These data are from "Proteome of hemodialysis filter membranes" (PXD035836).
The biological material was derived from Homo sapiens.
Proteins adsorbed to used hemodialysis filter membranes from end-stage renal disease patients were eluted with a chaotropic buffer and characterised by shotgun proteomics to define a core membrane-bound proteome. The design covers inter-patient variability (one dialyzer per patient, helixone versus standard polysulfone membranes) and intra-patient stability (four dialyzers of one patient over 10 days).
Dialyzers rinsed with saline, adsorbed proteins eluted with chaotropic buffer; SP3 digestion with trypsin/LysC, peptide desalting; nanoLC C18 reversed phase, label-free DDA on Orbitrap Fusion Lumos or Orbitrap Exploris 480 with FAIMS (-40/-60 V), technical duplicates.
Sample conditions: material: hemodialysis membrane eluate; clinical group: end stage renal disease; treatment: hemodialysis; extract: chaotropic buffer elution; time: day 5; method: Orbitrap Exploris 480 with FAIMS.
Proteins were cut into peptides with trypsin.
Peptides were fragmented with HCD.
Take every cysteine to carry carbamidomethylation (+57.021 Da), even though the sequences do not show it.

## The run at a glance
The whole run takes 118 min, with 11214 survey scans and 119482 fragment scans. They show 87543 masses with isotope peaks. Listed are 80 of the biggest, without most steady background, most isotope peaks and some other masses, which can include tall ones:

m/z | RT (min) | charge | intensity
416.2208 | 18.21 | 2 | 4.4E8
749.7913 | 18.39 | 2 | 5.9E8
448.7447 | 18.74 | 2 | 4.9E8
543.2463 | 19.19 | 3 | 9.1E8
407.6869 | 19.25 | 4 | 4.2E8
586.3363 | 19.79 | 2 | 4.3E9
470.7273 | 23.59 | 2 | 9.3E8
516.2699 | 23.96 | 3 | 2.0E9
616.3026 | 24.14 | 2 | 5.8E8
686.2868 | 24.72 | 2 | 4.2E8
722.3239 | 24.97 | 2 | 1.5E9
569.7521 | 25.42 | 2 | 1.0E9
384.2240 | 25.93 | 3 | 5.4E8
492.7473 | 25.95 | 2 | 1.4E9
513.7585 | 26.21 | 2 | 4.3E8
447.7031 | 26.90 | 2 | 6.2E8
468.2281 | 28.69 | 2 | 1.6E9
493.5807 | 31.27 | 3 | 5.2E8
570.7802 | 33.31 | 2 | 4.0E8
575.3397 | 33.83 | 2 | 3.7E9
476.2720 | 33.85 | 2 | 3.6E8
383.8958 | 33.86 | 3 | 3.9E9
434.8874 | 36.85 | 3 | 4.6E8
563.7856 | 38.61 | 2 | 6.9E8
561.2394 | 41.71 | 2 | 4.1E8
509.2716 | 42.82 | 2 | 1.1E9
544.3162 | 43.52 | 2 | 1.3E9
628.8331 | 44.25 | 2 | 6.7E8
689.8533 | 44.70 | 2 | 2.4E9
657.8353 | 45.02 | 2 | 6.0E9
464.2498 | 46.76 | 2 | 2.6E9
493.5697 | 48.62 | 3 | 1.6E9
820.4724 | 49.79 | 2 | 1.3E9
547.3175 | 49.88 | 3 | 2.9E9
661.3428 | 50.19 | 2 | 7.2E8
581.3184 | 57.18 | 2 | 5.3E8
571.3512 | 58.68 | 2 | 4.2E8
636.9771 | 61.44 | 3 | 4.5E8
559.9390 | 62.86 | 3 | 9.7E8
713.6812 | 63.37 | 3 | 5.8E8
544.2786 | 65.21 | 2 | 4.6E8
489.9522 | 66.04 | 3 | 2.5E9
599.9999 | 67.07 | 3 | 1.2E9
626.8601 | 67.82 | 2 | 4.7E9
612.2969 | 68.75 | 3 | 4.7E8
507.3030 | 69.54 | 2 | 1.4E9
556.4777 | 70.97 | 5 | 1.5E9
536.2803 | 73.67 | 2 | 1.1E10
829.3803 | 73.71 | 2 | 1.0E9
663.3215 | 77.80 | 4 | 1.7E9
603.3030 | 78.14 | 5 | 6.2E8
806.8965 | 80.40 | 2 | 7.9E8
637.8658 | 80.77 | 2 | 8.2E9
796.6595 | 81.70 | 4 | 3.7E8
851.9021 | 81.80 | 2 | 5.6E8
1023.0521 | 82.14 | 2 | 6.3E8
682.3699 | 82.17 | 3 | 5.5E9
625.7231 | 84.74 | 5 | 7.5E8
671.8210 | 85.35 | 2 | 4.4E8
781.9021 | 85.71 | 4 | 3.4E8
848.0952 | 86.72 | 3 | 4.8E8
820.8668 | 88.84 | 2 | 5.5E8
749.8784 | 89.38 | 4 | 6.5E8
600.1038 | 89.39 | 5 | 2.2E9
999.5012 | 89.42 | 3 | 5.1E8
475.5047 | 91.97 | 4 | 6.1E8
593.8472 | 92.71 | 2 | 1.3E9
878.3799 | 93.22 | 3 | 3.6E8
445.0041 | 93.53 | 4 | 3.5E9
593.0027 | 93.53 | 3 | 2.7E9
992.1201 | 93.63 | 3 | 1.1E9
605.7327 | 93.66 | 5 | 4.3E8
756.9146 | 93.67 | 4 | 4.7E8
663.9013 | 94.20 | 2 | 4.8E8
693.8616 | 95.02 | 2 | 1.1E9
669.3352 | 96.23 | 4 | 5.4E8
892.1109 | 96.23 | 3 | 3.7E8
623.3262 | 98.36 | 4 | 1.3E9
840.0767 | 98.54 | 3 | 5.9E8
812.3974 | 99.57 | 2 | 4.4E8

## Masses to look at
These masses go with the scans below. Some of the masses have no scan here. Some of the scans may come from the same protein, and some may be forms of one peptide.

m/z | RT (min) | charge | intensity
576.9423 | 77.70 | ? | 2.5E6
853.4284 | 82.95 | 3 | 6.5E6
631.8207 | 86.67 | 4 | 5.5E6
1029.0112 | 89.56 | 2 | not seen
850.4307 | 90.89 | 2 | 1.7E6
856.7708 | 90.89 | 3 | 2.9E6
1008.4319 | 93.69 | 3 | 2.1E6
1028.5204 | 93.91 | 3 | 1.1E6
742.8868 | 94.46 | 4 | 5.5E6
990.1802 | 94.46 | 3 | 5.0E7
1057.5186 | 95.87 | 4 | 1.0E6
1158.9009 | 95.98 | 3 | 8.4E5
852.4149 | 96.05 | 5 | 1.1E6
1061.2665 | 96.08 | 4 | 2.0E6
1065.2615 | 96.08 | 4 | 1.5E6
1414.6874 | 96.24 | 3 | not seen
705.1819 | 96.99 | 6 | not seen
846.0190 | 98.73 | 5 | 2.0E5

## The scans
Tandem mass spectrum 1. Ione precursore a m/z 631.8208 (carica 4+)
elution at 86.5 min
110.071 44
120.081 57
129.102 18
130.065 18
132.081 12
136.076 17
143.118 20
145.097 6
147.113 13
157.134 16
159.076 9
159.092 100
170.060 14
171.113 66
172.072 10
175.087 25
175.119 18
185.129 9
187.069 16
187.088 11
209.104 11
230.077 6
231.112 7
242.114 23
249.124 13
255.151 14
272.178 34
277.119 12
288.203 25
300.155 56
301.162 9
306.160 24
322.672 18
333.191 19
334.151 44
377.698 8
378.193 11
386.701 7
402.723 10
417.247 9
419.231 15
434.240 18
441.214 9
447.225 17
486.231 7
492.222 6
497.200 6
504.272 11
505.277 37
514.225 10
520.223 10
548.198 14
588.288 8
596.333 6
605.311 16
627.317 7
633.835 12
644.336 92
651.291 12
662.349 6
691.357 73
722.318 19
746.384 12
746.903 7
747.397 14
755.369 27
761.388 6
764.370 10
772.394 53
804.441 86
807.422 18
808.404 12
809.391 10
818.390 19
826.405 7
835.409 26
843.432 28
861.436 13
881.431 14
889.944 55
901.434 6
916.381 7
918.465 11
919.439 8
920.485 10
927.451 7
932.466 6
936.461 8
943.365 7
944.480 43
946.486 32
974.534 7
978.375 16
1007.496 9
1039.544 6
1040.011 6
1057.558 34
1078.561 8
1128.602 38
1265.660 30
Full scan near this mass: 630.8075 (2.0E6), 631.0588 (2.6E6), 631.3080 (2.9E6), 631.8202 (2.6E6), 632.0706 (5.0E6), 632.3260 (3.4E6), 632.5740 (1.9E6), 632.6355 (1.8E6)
Possible identities:
  LGEFWLGNDNIHALTAQGT(-h2o)SELR - 0.75
  LGEFWLGNDNIHALTAQGTS(-h2o)ELR - 0.10
Fragments explained for the first candidate: H immonium at 110.071; F immonium at 120.081; a(2) at 143.118; int AL-CO at 157.134; W immonium at 159.092; b(2) at 171.113; int GN at 172.072; y(1) at 175.119; int AL at 185.129; int HA at 209.104; int ND at 230.077; int EF-CO at 249.124; int EF at 277.119; y(2) at 288.203; b(3) at 300.155; y(6)^2+ at 322.672; y(7)-H2O^2+ at 377.698; y(7)^2+ at 386.701; y(3) at 417.247; a(4) at 419.231; b(4) at 447.225; y(4) at 504.272; int GEFW at 520.223; precursor-H2O^4+ at 627.317; y(6) at 644.336; b(6) at 746.384; y(14)^2+ at 746.903; y(7)-NH3 at 755.369; y(7) at 772.394; y(8)-NH3 at 826.405; y(8) at 843.432; y(16)^2+ at 861.436; y(17)-NH3^2+ at 881.431; y(17)^2+ at 889.944; y(9)-NH3 at 927.451; y(9) at 944.480; y(18)^2+ at 946.486; y(10) at 1057.558; y(11) at 1128.602; y(12) at 1265.660

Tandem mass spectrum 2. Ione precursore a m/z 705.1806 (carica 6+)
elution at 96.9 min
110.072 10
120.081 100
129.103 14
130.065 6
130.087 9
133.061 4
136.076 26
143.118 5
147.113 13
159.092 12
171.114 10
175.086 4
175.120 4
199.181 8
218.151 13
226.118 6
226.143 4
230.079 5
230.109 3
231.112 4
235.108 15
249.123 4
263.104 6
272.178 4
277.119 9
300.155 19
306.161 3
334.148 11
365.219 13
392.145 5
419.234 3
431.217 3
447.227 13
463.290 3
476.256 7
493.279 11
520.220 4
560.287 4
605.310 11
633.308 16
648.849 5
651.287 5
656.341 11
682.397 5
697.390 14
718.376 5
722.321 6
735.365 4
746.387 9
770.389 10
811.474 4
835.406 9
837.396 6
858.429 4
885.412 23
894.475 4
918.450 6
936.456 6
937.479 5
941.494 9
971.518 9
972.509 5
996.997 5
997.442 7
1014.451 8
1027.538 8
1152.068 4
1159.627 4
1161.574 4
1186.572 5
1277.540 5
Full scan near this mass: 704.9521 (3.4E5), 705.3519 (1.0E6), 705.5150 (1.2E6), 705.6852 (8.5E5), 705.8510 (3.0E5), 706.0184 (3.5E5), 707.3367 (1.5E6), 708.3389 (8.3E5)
Possible identities:
  LGEFWLGNDNIHALTAQGTSELRVDLVDFEDNYQFAK - 0.90
Peaks accounted for: H immonium at 110.072; F immonium at 120.081; y(1)-H2O at 129.103; y(1)-NH3 at 130.087; Y immonium at 136.076; a(2) at 143.118; y(1) at 147.113; W immonium at 159.092; b(2) at 171.114; y(2) at 218.151; int ND at 230.079; int DF-CO at 235.108; int EF-CO at 249.123; int DF at 263.104; int EF at 277.119; b(3) at 300.155; y(3) at 365.219; int DFE at 392.145; int TSEL at 431.217; b(4) at 447.227; y(4)-NH3 at 476.256; y(4) at 493.279; int GEFW at 520.220; a(5) at 605.310; b(5) at 633.308; y(5) at 656.341; b(6) at 746.387; y(6) at 770.389; y(7) at 885.412; y(8)-NH3 at 997.442; y(8) at 1014.451

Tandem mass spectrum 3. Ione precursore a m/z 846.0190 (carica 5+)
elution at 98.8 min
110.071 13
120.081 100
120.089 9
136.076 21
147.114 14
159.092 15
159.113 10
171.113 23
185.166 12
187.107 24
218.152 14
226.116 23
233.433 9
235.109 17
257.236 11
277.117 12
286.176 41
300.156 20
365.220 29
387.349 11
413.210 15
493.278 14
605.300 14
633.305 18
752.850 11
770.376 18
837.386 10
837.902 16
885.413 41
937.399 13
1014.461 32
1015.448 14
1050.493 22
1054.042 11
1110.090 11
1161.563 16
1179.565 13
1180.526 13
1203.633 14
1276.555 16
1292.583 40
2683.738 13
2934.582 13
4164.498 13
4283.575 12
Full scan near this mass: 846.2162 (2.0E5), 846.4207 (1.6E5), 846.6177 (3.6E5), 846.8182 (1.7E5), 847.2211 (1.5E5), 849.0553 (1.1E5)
The same neutral mass as scan 2, at another charge, but 2 min later. Shared peaks include that scan's b(3), b(5), y(1), y(2), y(3), y(4), y(7) and y(8).
Possible identities:
  LGEFWLGNDNIHALTAQGTSELRVDLVDFEDNYQFAK - 0.90
Peaks accounted for: H immonium at 110.071; F immonium at 120.081; Y immonium at 136.076; y(1) at 147.114; W immonium at 159.092; b(2) at 171.113; y(2) at 218.152; int EF at 277.117; int ALT at 286.176; b(3) at 300.156; y(3) at 365.220; y(4) at 493.278; b(5) at 633.305; y(7) at 885.413; y(8) at 1014.461; b(9)-NH3 at 1015.448; y(10) at 1276.555

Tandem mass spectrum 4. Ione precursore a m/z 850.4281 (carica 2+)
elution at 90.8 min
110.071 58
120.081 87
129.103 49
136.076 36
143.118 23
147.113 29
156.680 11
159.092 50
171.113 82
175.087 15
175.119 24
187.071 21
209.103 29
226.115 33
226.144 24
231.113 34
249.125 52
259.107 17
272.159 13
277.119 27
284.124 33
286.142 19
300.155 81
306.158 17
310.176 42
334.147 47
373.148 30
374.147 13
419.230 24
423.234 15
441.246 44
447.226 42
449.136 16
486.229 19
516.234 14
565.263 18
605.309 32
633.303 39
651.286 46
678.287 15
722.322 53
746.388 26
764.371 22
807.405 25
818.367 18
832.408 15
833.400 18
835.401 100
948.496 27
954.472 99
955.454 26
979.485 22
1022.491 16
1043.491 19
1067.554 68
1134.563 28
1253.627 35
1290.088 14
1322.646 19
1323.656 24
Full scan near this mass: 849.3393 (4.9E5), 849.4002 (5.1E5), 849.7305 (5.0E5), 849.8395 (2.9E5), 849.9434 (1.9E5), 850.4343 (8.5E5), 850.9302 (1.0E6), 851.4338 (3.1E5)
Against scan 2, the neutral mass is about 2526.20 Da lighter. The peaks in common include that scan's b(2), b(3), b(4), b(5) and b(6).
Possible identities:
  LGEFWLGNDNIHALT - 0.90
Peaks accounted for: H immonium at 110.071; F immonium at 120.081; a(2) at 143.118; W immonium at 159.092; b(2) at 171.113; a(3) at 272.159; b(3) at 300.155; a(4) at 419.230; y(4)-H2O at 423.234; y(4) at 441.246; b(4) at 447.226; a(5) at 605.309; b(5) at 633.303; b(6) at 746.388; y(9) at 954.472; y(10) at 1067.554; y(11) at 1253.627

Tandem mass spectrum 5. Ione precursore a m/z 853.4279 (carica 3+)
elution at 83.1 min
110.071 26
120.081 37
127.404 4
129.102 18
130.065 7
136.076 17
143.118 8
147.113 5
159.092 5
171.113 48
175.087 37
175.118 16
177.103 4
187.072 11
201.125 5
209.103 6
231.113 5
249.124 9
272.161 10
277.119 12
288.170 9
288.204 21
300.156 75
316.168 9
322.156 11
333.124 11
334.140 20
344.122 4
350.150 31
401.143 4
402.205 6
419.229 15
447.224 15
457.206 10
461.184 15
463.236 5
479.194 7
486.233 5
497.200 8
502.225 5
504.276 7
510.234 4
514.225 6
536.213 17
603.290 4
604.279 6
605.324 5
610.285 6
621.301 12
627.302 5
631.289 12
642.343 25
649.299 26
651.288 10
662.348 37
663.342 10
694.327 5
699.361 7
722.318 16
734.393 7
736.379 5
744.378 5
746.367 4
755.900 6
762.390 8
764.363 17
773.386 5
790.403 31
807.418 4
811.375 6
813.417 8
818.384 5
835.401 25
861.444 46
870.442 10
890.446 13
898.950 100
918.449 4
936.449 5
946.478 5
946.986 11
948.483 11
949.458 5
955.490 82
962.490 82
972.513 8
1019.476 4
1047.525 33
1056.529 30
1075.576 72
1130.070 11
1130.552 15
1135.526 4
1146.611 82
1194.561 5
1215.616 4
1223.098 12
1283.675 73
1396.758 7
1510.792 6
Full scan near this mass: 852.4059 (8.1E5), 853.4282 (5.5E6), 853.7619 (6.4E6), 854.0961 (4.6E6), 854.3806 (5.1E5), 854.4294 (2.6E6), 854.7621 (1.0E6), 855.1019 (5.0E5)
Compared with scan 4, the neutral mass is about 858.42 Da heavier. Recurring here: scan 4's b(2), b(3) and b(4).
Possible identities:
  LGEFW(ox)LGNDNIHALTAQGTSELR - 0.90
Peaks accounted for: H immonium at 110.071; F immonium at 120.081; a(2) at 143.118; W immonium at 159.092; b(2) at 171.113; y(1) at 175.118; int GE at 187.072; int HA at 209.103; int EF-CO at 249.124; a(3) at 272.161; int EF at 277.119; int W(ox)L-CO at 288.170; y(2) at 288.204; b(3) at 300.156; int W(ox)L at 316.168; int FW(ox)-CO at 322.156; int GEF at 334.140; int NDN at 344.122; int FW(ox) at 350.150; int GNDN at 401.143; a(4) at 419.229; b(4) at 447.224; int NDNI at 457.206; int EFW(ox)-H2O at 461.184; int FW(ox)L at 463.236; int EFW(ox) at 479.194; y(4) at 504.276; int GEFW(ox) at 536.213; y(5) at 605.324; a(5) at 621.301; b(5)-H2O at 631.289; y(12)^2+ at 642.343; b(5) at 649.299; y(6) at 662.348; a(6) at 734.393; b(6)-H2O at 744.378; y(14)^2+ at 755.900; b(6) at 762.390; y(7)-NH3 at 773.386; y(7) at 790.403; y(15)^2+ at 813.417; y(8) at 861.444; y(16)^2+ at 870.442; y(17)-NH3^2+ at 890.446; y(17)^2+ at 898.950; y(18)-H2O^2+ at 946.478; y(18)-NH3^2+ at 946.986; y(18)^2+ at 955.490; y(9) at 962.490; b(19)-NH3^2+ at 1019.476; y(19)-H2O^2+ at 1047.525; y(19)^2+ at 1056.529; y(10) at 1075.576; y(20)^2+ at 1130.070; y(11) at 1146.611; y(22)^2+ at 1223.098; y(12) at 1283.675; y(13) at 1396.758; y(14) at 1510.792

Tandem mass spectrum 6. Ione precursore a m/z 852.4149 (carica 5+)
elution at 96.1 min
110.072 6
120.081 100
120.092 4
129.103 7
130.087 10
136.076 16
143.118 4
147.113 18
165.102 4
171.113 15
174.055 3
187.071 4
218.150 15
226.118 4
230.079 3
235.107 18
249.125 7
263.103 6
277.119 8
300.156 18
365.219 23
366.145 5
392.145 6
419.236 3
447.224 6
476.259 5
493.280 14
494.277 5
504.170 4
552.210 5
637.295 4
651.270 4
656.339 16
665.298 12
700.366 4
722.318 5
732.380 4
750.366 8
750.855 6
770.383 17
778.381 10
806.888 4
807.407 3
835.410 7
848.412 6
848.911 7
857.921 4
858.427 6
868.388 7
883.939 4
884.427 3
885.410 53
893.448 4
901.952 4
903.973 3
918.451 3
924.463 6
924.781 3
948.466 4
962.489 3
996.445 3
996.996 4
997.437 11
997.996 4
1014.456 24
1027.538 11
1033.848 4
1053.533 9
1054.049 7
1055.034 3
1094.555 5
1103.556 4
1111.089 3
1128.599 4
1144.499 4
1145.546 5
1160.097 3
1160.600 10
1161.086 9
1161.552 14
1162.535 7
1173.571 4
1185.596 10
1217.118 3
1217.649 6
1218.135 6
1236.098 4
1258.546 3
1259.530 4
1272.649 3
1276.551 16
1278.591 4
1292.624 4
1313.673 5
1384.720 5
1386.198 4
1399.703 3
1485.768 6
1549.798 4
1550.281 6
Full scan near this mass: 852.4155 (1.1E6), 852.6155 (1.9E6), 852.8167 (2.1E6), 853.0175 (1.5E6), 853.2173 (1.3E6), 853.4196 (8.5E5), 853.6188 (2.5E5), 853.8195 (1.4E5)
Possible identities:
  LGEFW(diox)LGNDNIHALTAQGTSELRVDLVDFEDNYQFAK - 0.40
Peaks accounted for: H immonium at 110.072; F immonium at 120.081; y(1)-H2O at 129.103; y(1)-NH3 at 130.087; Y immonium at 136.076; a(2) at 143.118; y(1) at 147.113; b(2) at 171.113; int GE at 187.071; y(2) at 218.150; int ND at 230.079; int DF-CO at 235.107; int EF-CO at 249.125; int DF at 263.103; int EF at 277.119; b(3) at 300.156; y(3) at 365.219; int FW(diox) at 366.145; int DFE at 392.145; b(4) at 447.224; y(4)-NH3 at 476.259; y(4) at 493.280; int GEFW(diox) at 552.210; y(5) at 656.339; b(5) at 665.298; y(6) at 770.383; b(6) at 778.381; b(14)^2+ at 806.888; a(7) at 807.407; b(7) at 835.410; b(15)-H2O^2+ at 848.412; b(15)-NH3^2+ at 848.911; y(7)-NH3 at 868.388; b(16)-H2O^2+ at 883.939; b(16)-NH3^2+ at 884.427; y(7) at 885.410; b(17)-NH3^2+ at 948.466; y(8)-H2O at 996.445; y(8)-NH3 at 997.437; y(8) at 1014.456; y(9)-NH3 at 1144.499; y(20)^2+ at 1173.571; y(10)-H2O at 1258.546; y(10)-NH3 at 1259.530; y(10) at 1276.551

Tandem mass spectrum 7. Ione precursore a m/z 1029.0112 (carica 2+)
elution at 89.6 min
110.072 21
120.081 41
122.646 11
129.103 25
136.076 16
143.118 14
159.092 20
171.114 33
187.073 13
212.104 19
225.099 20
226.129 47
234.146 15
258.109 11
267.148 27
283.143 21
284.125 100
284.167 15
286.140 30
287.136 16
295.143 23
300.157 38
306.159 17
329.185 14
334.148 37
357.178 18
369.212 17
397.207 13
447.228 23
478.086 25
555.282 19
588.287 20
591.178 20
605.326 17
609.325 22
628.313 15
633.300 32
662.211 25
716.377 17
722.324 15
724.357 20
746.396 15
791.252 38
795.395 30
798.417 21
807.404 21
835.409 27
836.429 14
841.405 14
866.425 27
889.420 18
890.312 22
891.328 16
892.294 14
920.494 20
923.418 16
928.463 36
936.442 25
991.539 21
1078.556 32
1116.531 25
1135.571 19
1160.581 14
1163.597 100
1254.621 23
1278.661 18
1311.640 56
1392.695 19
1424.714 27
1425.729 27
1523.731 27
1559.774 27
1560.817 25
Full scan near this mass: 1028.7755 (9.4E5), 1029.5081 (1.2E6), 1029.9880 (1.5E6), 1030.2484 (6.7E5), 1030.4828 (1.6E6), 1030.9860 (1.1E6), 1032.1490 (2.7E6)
Against scan 4, this peptide measures about 357.17 Da heavier. Shared peaks include that scan's b(2), b(3), b(4), b(5) and b(6). Shifted by that mass: scan 4's y(4) to 798.417 (y(8) here), y(9) to 1311.640 (y(13) here), y(10) to 1424.714 (y(14) here).
Possible identities:
  LGEFWLGNDNIHALTAQGT - 0.90
Peaks accounted for: H immonium at 110.072; F immonium at 120.081; a(2) at 143.118; W immonium at 159.092; b(2) at 171.114; y(3)-H2O at 287.136; b(3) at 300.157; b(4) at 447.228; b(5) at 633.300; b(6) at 746.396; y(8) at 798.417; b(15)^2+ at 841.405; y(12) at 1254.621; y(13) at 1311.640; y(14) at 1424.714; y(14) M+1 at 1425.729

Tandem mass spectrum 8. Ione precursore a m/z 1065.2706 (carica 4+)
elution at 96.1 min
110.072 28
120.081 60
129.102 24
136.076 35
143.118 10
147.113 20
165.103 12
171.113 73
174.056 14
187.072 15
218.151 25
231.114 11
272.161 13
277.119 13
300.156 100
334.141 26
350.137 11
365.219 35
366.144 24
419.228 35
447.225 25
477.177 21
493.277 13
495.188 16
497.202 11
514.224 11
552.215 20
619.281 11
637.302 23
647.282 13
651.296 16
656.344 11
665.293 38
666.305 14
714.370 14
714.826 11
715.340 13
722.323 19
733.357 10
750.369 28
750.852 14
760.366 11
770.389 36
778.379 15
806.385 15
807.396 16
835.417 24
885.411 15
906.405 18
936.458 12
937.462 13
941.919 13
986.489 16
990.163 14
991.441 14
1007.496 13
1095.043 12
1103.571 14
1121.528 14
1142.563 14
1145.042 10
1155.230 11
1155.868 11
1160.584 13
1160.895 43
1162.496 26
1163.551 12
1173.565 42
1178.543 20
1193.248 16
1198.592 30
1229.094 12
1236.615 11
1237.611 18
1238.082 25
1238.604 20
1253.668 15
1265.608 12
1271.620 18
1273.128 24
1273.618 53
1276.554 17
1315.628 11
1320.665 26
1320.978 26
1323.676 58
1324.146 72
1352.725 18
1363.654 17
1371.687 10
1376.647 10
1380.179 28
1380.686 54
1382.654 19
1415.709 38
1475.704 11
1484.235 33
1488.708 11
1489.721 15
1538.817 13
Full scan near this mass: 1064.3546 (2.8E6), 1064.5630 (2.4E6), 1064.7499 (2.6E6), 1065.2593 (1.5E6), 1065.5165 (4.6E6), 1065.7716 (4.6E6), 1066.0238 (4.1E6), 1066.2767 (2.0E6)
Against scan 3, this peptide measures about 31.99 Da heavier. Shared peaks include scan 3's b(2), b(3), y(1), y(2), y(3), y(4), y(7) and y(10). Moved by the same mass: scan 3's b(5) to 665.293.
Possible identities:
  LGEFW(diox)LGNDNIHALTAQGTSELRVDLVDFEDNYQFAK - 0.90
Peaks accounted for: H immonium at 110.072; F immonium at 120.081; y(1)-H2O at 129.102; Y immonium at 136.076; a(2) at 143.118; y(1) at 147.113; b(2) at 171.113; int GE at 187.072; y(2) at 218.151; a(3) at 272.161; int EF at 277.119; b(3) at 300.156; int GEF at 334.141; y(3) at 365.219; int FW(diox) at 366.144; a(4) at 419.228; b(4) at 447.225; int EFW(diox)-H2O at 477.177; y(4) at 493.277; int EFW(diox) at 495.188; a(5) at 637.302; b(5)-H2O at 647.282; y(5) at 656.344; b(5) at 665.293; b(12)^2+ at 714.826; b(6)-H2O at 760.366; y(6) at 770.389; b(6) at 778.379; y(7) at 885.411; y(16)^2+ at 986.489; y(19)^2+ at 1145.042; y(31)^3+ at 1160.895; b(31)^3+ at 1163.551; y(20)^2+ at 1173.565; y(32)^3+ at 1198.592; y(21)-NH3^2+ at 1229.094; y(21)^2+ at 1237.611; y(22)^2+ at 1273.128; y(10) at 1276.554; y(24)-NH3^2+ at 1371.687; y(24)^2+ at 1380.179; y(24)^2+ M+1 at 1380.686; y(25)^2+ at 1415.709; y(26)-NH3^2+ at 1475.704; y(26)^2+ at 1484.235; y(12) at 1488.708; y(12) M+1 at 1489.721

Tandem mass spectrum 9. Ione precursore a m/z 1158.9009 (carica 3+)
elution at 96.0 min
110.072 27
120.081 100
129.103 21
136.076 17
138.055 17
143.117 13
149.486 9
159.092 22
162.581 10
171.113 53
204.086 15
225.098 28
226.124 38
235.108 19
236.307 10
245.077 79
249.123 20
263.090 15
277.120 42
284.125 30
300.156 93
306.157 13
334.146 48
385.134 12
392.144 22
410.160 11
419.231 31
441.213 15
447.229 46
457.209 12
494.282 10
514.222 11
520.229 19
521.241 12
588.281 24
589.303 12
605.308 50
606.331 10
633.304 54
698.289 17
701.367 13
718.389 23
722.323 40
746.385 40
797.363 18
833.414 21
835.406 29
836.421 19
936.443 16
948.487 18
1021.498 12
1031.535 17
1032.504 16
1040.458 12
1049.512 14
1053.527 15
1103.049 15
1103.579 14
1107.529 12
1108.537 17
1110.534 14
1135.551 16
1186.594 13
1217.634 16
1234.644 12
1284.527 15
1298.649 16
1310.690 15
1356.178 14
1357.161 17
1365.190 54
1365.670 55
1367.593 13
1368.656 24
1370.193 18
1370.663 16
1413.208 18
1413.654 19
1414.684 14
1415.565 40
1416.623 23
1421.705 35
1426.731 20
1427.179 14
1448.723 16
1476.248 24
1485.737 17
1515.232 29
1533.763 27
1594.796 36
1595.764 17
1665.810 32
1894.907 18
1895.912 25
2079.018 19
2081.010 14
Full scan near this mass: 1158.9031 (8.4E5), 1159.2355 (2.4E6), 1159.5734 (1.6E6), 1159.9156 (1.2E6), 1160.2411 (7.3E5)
Relative to scan 2, the neutral mass is about 751.36 Da lighter. Recurring here: that scan's b(2), b(3), b(4), b(5) and b(6). Shifted by that mass: that scan's y(8) to 263.090 (y(2) here).
Possible identities:
  LGEFWLGNDNIHALTAQGTSELRVDLVDFED - 0.90
Peaks accounted for: H immonium at 110.072; F immonium at 120.081; a(2) at 143.117; W immonium at 159.092; b(2) at 171.113; y(2)-H2O at 245.077; y(2) at 263.090; b(3) at 300.156; y(3)-H2O at 392.144; y(3) at 410.160; a(4) at 419.231; b(4) at 447.229; a(5) at 605.308; b(5) at 633.304; a(6) at 718.389; b(6) at 746.385; y(9) at 1107.529; y(20)^2+ at 1108.537; y(26)-NH3^2+ at 1413.208; y(26)^2+ at 1421.705; y(17) at 1894.907; y(17) M+1 at 1895.912; y(19) at 2079.018

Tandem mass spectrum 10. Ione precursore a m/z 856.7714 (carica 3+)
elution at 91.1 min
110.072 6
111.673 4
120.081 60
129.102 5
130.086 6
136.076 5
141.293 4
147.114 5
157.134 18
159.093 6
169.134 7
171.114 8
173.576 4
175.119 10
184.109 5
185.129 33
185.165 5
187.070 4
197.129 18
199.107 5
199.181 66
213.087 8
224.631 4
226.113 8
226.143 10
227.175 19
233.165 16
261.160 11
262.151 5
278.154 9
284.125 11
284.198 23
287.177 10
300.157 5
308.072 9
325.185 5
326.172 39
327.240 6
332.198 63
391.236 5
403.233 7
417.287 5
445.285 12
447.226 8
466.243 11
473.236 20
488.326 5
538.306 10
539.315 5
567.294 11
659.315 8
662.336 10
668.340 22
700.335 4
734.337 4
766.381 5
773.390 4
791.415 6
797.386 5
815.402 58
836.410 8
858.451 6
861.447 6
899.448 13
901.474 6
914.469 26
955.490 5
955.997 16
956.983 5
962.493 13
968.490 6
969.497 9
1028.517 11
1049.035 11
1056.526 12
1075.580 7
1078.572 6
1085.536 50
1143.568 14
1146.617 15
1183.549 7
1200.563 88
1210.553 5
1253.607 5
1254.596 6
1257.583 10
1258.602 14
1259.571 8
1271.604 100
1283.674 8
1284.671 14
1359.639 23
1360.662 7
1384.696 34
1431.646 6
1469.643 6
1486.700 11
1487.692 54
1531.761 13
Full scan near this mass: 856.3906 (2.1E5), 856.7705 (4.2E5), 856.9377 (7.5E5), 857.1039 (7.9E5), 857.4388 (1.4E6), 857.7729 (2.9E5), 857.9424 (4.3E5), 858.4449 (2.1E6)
Relative to scan 5, this peptide measures about 10.03 Da heavier. Shared peaks include scan 5's y(1), y(8), y(9), y(10), y(11), y(12) and y(18)^2+. Shifted by that mass: that scan's b(5) to 659.315.
Possible identities:
  (+26)-LGEFWLGNDNIHALTAQGTSELR - 0.75
Peaks accounted for: H immonium at 110.072; F immonium at 120.081; W immonium at 159.093; a(2) at 169.134; y(1) at 175.119; b(2) at 197.129; b(3) at 326.172; b(4) at 473.236; b(5) at 659.315; y(7)-NH3 at 773.390; y(8) at 861.447; y(18)^2+ at 955.490; y(9) at 962.493; y(10) at 1075.580; y(11) at 1146.617; y(12) at 1283.674

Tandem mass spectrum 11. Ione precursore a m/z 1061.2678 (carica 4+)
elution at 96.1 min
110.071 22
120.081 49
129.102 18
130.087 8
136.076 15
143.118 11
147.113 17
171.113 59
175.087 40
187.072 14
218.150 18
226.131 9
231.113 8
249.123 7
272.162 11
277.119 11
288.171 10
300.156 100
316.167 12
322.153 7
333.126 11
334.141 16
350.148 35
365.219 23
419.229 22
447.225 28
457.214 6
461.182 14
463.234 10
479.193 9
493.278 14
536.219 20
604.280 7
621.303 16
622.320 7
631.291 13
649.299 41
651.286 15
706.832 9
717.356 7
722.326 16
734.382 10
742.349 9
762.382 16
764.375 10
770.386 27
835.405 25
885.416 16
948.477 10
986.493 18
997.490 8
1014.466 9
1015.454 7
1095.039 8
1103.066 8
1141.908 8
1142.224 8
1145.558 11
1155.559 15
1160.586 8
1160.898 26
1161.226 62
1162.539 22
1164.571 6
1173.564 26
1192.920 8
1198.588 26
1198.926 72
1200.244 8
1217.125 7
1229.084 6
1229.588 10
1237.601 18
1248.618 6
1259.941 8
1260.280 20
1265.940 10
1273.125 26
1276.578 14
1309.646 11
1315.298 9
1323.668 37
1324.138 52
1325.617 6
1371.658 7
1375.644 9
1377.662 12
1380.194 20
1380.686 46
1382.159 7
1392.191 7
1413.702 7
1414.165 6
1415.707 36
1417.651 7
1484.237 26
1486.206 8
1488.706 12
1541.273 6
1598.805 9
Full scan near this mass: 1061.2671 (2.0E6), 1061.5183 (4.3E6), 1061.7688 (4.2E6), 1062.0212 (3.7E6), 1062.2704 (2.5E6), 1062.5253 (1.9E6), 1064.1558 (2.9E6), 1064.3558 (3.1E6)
Against scan 3, the neutral mass is about 15.98 Da heavier. Recurring here: that scan's b(2), b(3), y(1), y(2), y(3), y(4), y(7) and y(8). Moved by the same mass: scan 3's b(5) to 649.299.
Possible identities:
  LGEFW(ox)LGNDNIHALTAQGTSELRVDLVDFEDNYQFAK - 0.90
Peaks accounted for: H immonium at 110.071; F immonium at 120.081; y(1)-H2O at 129.102; y(1)-NH3 at 130.087; Y immonium at 136.076; a(2) at 143.118; y(1) at 147.113; b(2) at 171.113; int GE at 187.072; y(2) at 218.150; int EF-CO at 249.123; a(3) at 272.162; int EF at 277.119; int W(ox)L-CO at 288.171; b(3) at 300.156; int W(ox)L at 316.167; int FW(ox)-CO at 322.153; int GEF at 334.141; int FW(ox) at 350.148; y(3) at 365.219; a(4) at 419.229; b(4) at 447.225; int EFW(ox)-H2O at 461.182; int FW(ox)L at 463.234; int EFW(ox) at 479.193; y(4) at 493.278; int GEFW(ox) at 536.219; a(5) at 621.303; b(5)-H2O at 631.291; b(5) at 649.299; b(12)^2+ at 706.832; b(13)^2+ at 742.349; b(6) at 762.382; y(6) at 770.386; y(7) at 885.416; y(16)^2+ at 986.493; y(8) at 1014.466; y(30)^3+ at 1141.908; y(31)^3+ at 1160.898; y(31)^3+ M+1 at 1161.226; b(10) at 1162.539; y(20)-H2O^2+ at 1164.571; y(20)^2+ at 1173.564; y(32)^3+ at 1198.588; y(32)^3+ M+1 at 1198.926; y(21)-NH3^2+ at 1229.084; y(21)-NH3^2+ M+1 at 1229.588; y(21)^2+ at 1237.601; y(33)^3+ at 1265.940; y(22)^2+ at 1273.125; y(24)-NH3^2+ at 1371.658; b(25)^2+ at 1377.662; y(24)^2+ at 1380.194; y(24)^2+ M+1 at 1380.686; y(25)^2+ at 1415.707; y(26)^2+ at 1484.237; y(12) at 1488.706; b(28)^2+ at 1541.273

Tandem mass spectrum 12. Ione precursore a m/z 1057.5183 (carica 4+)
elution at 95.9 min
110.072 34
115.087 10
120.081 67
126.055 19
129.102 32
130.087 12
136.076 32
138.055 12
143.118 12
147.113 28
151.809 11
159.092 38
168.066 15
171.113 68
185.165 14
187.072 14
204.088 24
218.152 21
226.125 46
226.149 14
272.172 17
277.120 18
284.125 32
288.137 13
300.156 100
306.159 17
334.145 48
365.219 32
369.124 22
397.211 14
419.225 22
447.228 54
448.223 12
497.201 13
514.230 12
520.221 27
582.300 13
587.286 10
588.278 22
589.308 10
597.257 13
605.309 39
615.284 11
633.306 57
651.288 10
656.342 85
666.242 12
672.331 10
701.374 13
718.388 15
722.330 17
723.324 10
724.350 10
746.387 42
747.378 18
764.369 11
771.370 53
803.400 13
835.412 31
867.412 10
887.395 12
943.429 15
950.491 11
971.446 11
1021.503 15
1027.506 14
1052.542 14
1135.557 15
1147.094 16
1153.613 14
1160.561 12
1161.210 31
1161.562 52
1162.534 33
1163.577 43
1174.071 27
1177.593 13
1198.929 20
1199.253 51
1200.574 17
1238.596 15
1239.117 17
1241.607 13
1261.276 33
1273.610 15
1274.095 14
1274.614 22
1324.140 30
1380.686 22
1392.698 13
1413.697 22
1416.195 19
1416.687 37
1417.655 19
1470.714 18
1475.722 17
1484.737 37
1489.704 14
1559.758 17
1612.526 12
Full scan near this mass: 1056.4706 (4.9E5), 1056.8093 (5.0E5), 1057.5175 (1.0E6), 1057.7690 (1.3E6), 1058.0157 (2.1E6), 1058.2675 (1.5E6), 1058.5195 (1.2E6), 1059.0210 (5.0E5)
Relative to scan 3, this peptide measures about 0.99 Da heavier. Recurring here: scan 3's b(2), b(3), b(5), y(1), y(2) and y(3).
Possible identities:
  LGEFWLGNDNIHALTAQGTSELRVDLVDFEDN(deam)YQFAK - 0.95
Peaks accounted for: H immonium at 110.072; F immonium at 120.081; y(1)-H2O at 129.102; y(1)-NH3 at 130.087; Y immonium at 136.076; a(2) at 143.118; y(1) at 147.113; W immonium at 159.092; b(2) at 171.113; int GE at 187.072; y(2) at 218.152; int EF at 277.120; b(3) at 300.156; y(3) at 365.219; b(4) at 447.228; int GEFW at 520.221; a(5) at 605.309; b(5)-H2O at 615.284; b(5) at 633.306; y(5) at 656.342; b(6) at 746.387; y(6) at 771.370; b(7) at 803.400; y(31)^3+ at 1161.210; y(20)^2+ at 1174.071; y(32)^3+ at 1198.929; y(32)^3+ M+1 at 1199.253; b(11)-H2O at 1241.607; y(22)^2+ at 1273.610; y(23)^2+ at 1324.140; y(24)^2+ at 1380.686; y(25)^2+ at 1416.195; y(25)^2+ M+1 at 1416.687; y(26)-H2O^2+ at 1475.722; y(26)^2+ at 1484.737; y(12) at 1489.704

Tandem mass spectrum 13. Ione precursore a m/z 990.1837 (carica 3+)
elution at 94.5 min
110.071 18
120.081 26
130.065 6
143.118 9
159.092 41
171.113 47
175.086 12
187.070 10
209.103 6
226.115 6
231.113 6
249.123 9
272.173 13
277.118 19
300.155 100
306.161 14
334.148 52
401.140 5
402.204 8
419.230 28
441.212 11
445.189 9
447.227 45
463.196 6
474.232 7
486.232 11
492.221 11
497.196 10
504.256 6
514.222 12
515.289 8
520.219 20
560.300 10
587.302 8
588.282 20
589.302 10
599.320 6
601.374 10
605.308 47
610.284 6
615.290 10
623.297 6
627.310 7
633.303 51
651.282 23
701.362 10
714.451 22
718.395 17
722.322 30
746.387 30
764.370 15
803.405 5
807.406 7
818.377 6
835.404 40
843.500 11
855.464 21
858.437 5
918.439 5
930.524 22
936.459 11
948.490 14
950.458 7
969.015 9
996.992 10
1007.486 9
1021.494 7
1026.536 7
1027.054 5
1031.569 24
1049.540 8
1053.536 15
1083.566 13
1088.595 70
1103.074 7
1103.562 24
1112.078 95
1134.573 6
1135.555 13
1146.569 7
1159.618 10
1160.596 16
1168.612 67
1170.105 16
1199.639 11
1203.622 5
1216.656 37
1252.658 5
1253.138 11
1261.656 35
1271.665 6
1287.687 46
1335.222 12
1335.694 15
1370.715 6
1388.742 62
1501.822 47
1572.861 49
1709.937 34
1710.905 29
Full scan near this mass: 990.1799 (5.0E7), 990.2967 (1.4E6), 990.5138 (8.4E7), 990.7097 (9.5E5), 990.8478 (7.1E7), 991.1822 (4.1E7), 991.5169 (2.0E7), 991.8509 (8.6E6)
Against scan 9, the neutral mass is about 506.15 Da lighter. Shared peaks include scan 9's b(2), b(3), b(4), b(5) and b(6). Moved by the same mass, divided by the ion's charge: scan 9's y(9) to 601.374 (y(5) here), y(17) to 1388.742 (y(13) here), y(19) to 1572.861 (y(15) here), y(20)^2+ to 855.464 (y(16)^2+ here), y(26)^2+ to 1168.612 (y(22)^2+ here).
Possible identities:
  LGEFWLGNDNIHALTAQGTSELRVDLV - 0.99
Peaks accounted for: H immonium at 110.071; F immonium at 120.081; a(2) at 143.118; W immonium at 159.092; b(2) at 171.113; int GE at 187.070; int HA at 209.103; int EF-CO at 249.123; int EF at 277.118; b(3) at 300.155; int GNDN at 401.140; a(4) at 419.230; int EFW-H2O at 445.189; b(4) at 447.227; int EFW at 463.196; int GEFW at 520.219; y(5) at 601.374; a(5) at 605.308; b(5)-H2O at 615.290; b(5) at 633.303; y(6) at 714.451; a(6) at 718.395; b(6) at 746.387; b(7) at 803.405; y(7) at 843.500; y(16)^2+ at 855.464; y(8) at 930.524; y(18)^2+ at 969.015; y(19)^2+ at 1026.536; y(9) at 1031.569; y(20)^2+ at 1083.566; y(10) at 1088.595; y(21)-H2O^2+ at 1103.074; y(21)-NH3^2+ at 1103.562; y(21)^2+ at 1112.078; y(22)-H2O^2+ at 1159.618; y(22)^2+ at 1168.612; y(11)-NH3 at 1199.639; y(11) at 1216.656; y(23)-H2O^2+ at 1252.658; y(23)-NH3^2+ at 1253.138; y(23)^2+ at 1261.656; y(12) at 1287.687; y(13)-H2O at 1370.715; y(13) at 1388.742; y(14) at 1501.822; y(15) at 1572.861; y(16) at 1709.937

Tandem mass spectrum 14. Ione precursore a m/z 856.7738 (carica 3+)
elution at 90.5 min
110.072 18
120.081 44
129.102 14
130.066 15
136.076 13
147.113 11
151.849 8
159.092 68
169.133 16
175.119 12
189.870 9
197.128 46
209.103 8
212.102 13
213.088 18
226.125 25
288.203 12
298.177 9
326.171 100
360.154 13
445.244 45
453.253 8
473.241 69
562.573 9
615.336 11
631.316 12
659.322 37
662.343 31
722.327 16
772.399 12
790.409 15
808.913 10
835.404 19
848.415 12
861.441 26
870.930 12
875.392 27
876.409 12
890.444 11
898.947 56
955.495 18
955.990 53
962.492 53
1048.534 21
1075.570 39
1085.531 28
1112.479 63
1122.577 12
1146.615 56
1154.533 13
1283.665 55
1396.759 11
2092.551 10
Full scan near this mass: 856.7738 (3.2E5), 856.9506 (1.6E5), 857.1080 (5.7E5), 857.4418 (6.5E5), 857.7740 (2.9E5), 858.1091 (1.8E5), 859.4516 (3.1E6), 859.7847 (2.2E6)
Against scan 5, this peptide measures about 10.04 Da heavier. Shared peaks include that scan's y(8), y(9), y(10), y(11), y(12), y(13), y(17)^2+ and y(18)^2+. Shifted by that mass: scan 5's b(5) to 659.322.
Possible identities:
  (+26)-LGEFWLGNDNIHALTAQGTSELR - 0.90
Peaks accounted for: H immonium at 110.072; F immonium at 120.081; W immonium at 159.092; a(2) at 169.133; y(1) at 175.119; b(2) at 197.128; int HA at 209.103; y(2) at 288.203; a(3) at 298.177; b(3) at 326.171; a(4) at 445.244; b(4) at 473.241; b(5) at 659.322; y(6) at 662.343; b(6) at 772.399; y(7) at 790.409; y(8) at 861.441; y(17)-NH3^2+ at 890.444; y(17)^2+ at 898.947; y(18)^2+ at 955.495; y(9) at 962.492; y(19)^2+ at 1048.534; y(10) at 1075.570; y(11) at 1146.615; b(10)-H2O at 1154.533; y(12) at 1283.665; y(13) at 1396.759

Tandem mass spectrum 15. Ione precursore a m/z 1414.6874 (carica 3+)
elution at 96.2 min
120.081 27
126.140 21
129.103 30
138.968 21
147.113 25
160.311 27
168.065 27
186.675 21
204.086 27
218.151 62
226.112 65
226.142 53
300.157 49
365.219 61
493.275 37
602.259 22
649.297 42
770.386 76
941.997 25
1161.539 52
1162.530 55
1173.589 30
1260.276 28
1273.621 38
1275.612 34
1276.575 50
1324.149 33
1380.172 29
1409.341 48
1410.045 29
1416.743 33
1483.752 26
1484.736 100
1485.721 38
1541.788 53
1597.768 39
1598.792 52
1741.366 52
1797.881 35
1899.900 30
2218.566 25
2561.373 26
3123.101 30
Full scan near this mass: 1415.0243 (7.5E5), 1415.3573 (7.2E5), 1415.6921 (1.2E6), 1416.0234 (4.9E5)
Possible identities:
  LGEFW(ox)LGNDNIHALTAQGTSELRVDLVDFEDNYQFAK - 0.40
Peaks accounted for: F immonium at 120.081; y(1)-H2O at 129.103; y(1) at 147.113; y(2) at 218.151; b(3) at 300.157; y(3) at 365.219; y(4) at 493.275; b(5) at 649.297; y(6) at 770.386; y(9) at 1161.539; b(10) at 1162.530; y(20)^2+ at 1173.589; b(11) at 1275.612; y(24)^2+ at 1380.172; b(27)^2+ at 1483.752; y(28)^2+ at 1597.768

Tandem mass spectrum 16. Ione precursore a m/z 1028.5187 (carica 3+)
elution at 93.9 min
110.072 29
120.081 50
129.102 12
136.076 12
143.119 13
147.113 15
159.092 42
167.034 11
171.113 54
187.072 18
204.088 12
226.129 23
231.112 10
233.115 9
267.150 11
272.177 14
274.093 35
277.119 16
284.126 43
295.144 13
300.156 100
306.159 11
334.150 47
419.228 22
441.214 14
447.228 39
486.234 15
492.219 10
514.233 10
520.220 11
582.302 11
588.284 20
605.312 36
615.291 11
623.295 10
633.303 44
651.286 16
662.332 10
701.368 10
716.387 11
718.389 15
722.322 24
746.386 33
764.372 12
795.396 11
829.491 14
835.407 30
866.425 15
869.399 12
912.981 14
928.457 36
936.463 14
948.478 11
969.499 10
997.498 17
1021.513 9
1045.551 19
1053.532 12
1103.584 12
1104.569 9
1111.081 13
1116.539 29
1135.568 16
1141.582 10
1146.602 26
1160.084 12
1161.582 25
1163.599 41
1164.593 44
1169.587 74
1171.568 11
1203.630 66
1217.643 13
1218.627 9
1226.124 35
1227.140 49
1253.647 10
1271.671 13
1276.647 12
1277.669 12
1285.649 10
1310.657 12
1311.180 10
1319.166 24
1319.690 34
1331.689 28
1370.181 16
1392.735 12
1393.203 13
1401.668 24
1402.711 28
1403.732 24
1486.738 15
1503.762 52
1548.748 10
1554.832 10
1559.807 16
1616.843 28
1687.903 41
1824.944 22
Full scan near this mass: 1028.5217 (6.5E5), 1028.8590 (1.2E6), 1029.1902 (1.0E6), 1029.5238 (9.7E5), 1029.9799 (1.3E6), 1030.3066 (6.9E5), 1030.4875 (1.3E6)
Compared with scan 13, this peptide measures about 115.00 Da heavier. Shared peaks include that scan's b(2), b(3), b(4), b(5) and b(6). Shifted by that mass: that scan's y(5) to 716.387 (y(6) here), y(8) to 1045.551 (y(9) here), y(11) to 1331.689 (y(12) here), y(12) to 1402.711 (y(13) here), y(13) to 1503.762 (y(14) here).
Possible identities:
  LGEFWLGNDNIHALTAQGTSELRVDLVD - 0.99
Peaks accounted for: H immonium at 110.072; F immonium at 120.081; a(2) at 143.119; W immonium at 159.092; b(2) at 171.113; int GE at 187.072; y(2) at 233.115; int EF at 277.119; b(3) at 300.156; a(4) at 419.228; b(4) at 447.228; int GEFW at 520.220; a(5) at 605.312; b(5)-H2O at 615.291; b(5) at 633.303; y(6) at 716.387; a(6) at 718.389; b(6) at 746.386; y(7) at 829.491; y(17)^2+ at 912.981; y(9) at 1045.551; y(10) at 1146.602; y(22)^2+ at 1169.587; y(11) at 1203.630; y(23)^2+ at 1226.124; b(23)-H2O^2+ at 1253.647; y(24)-NH3^2+ at 1310.657; y(24)^2+ at 1319.166; y(12) at 1331.689; y(13) at 1402.711; y(14)-NH3 at 1486.738; y(14) at 1503.762; y(15) at 1616.843; y(16) at 1687.903; y(17) at 1824.944

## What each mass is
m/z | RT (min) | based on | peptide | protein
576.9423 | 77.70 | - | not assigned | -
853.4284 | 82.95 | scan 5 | LGEFW(ox)LGNDNIHALTAQGTSELR | FCN2
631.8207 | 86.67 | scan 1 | LGEFWLGNDNIHALTAQGT(-h2o)SELR (site uncertain) | FCN2
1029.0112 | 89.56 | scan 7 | LGEFWLGNDNIHALTAQGT | FCN2
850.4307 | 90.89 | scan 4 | LGEFWLGNDNIHALT | FCN2 (or a close relative)
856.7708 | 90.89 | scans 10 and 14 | (+26)-LGEFWLGNDNIHALTAQGTSELR | FCN2
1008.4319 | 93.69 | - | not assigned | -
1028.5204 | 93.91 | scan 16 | LGEFWLGNDNIHALTAQGTSELRVDLVD | FCN2
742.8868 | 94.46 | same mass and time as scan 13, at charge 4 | LGEFWLGNDNIHALTAQGTSELRVDLV | FCN2
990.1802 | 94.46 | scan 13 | LGEFWLGNDNIHALTAQGTSELRVDLV | FCN2
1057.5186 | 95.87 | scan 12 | LGEFWLGNDNIHALTAQGTSELRVDLVDFEDN(deam)YQFAK | FCN2
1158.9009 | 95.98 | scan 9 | LGEFWLGNDNIHALTAQGTSELRVDLVDFED | FCN2
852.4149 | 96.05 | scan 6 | LGEFW(diox)LGNDNIHALTAQGTSELRVDLVDFEDNYQFAK (only a guess) | FCN2, if the peptide is right
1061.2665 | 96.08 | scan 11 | LGEFW(ox)LGNDNIHALTAQGTSELRVDLVDFEDNYQFAK | FCN2
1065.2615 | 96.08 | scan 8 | LGEFW(diox)LGNDNIHALTAQGTSELRVDLVDFEDNYQFAK | FCN2
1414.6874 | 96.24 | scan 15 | LGEFW(ox)LGNDNIHALTAQGTSELRVDLVDFEDNYQFAK (only a guess) | FCN2, if the peptide is right
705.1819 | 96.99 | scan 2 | LGEFWLGNDNIHALTAQGTSELRVDLVDFEDNYQFAK | FCN2
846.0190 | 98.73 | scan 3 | LGEFWLGNDNIHALTAQGTSELRVDLVDFEDNYQFAK | FCN2

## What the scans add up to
- Scans 1, 2, 3, 4, 5, 7, 8, 9, 11, 12, 13, 14 and 16: 7 peptides of Ficolin-2 (FCN2, Q15485). These scans cover residues 170-206 of its 313 residues. 1 of the peptides could also come from a close relative. Scans 6, 10 and 15 may belong here too.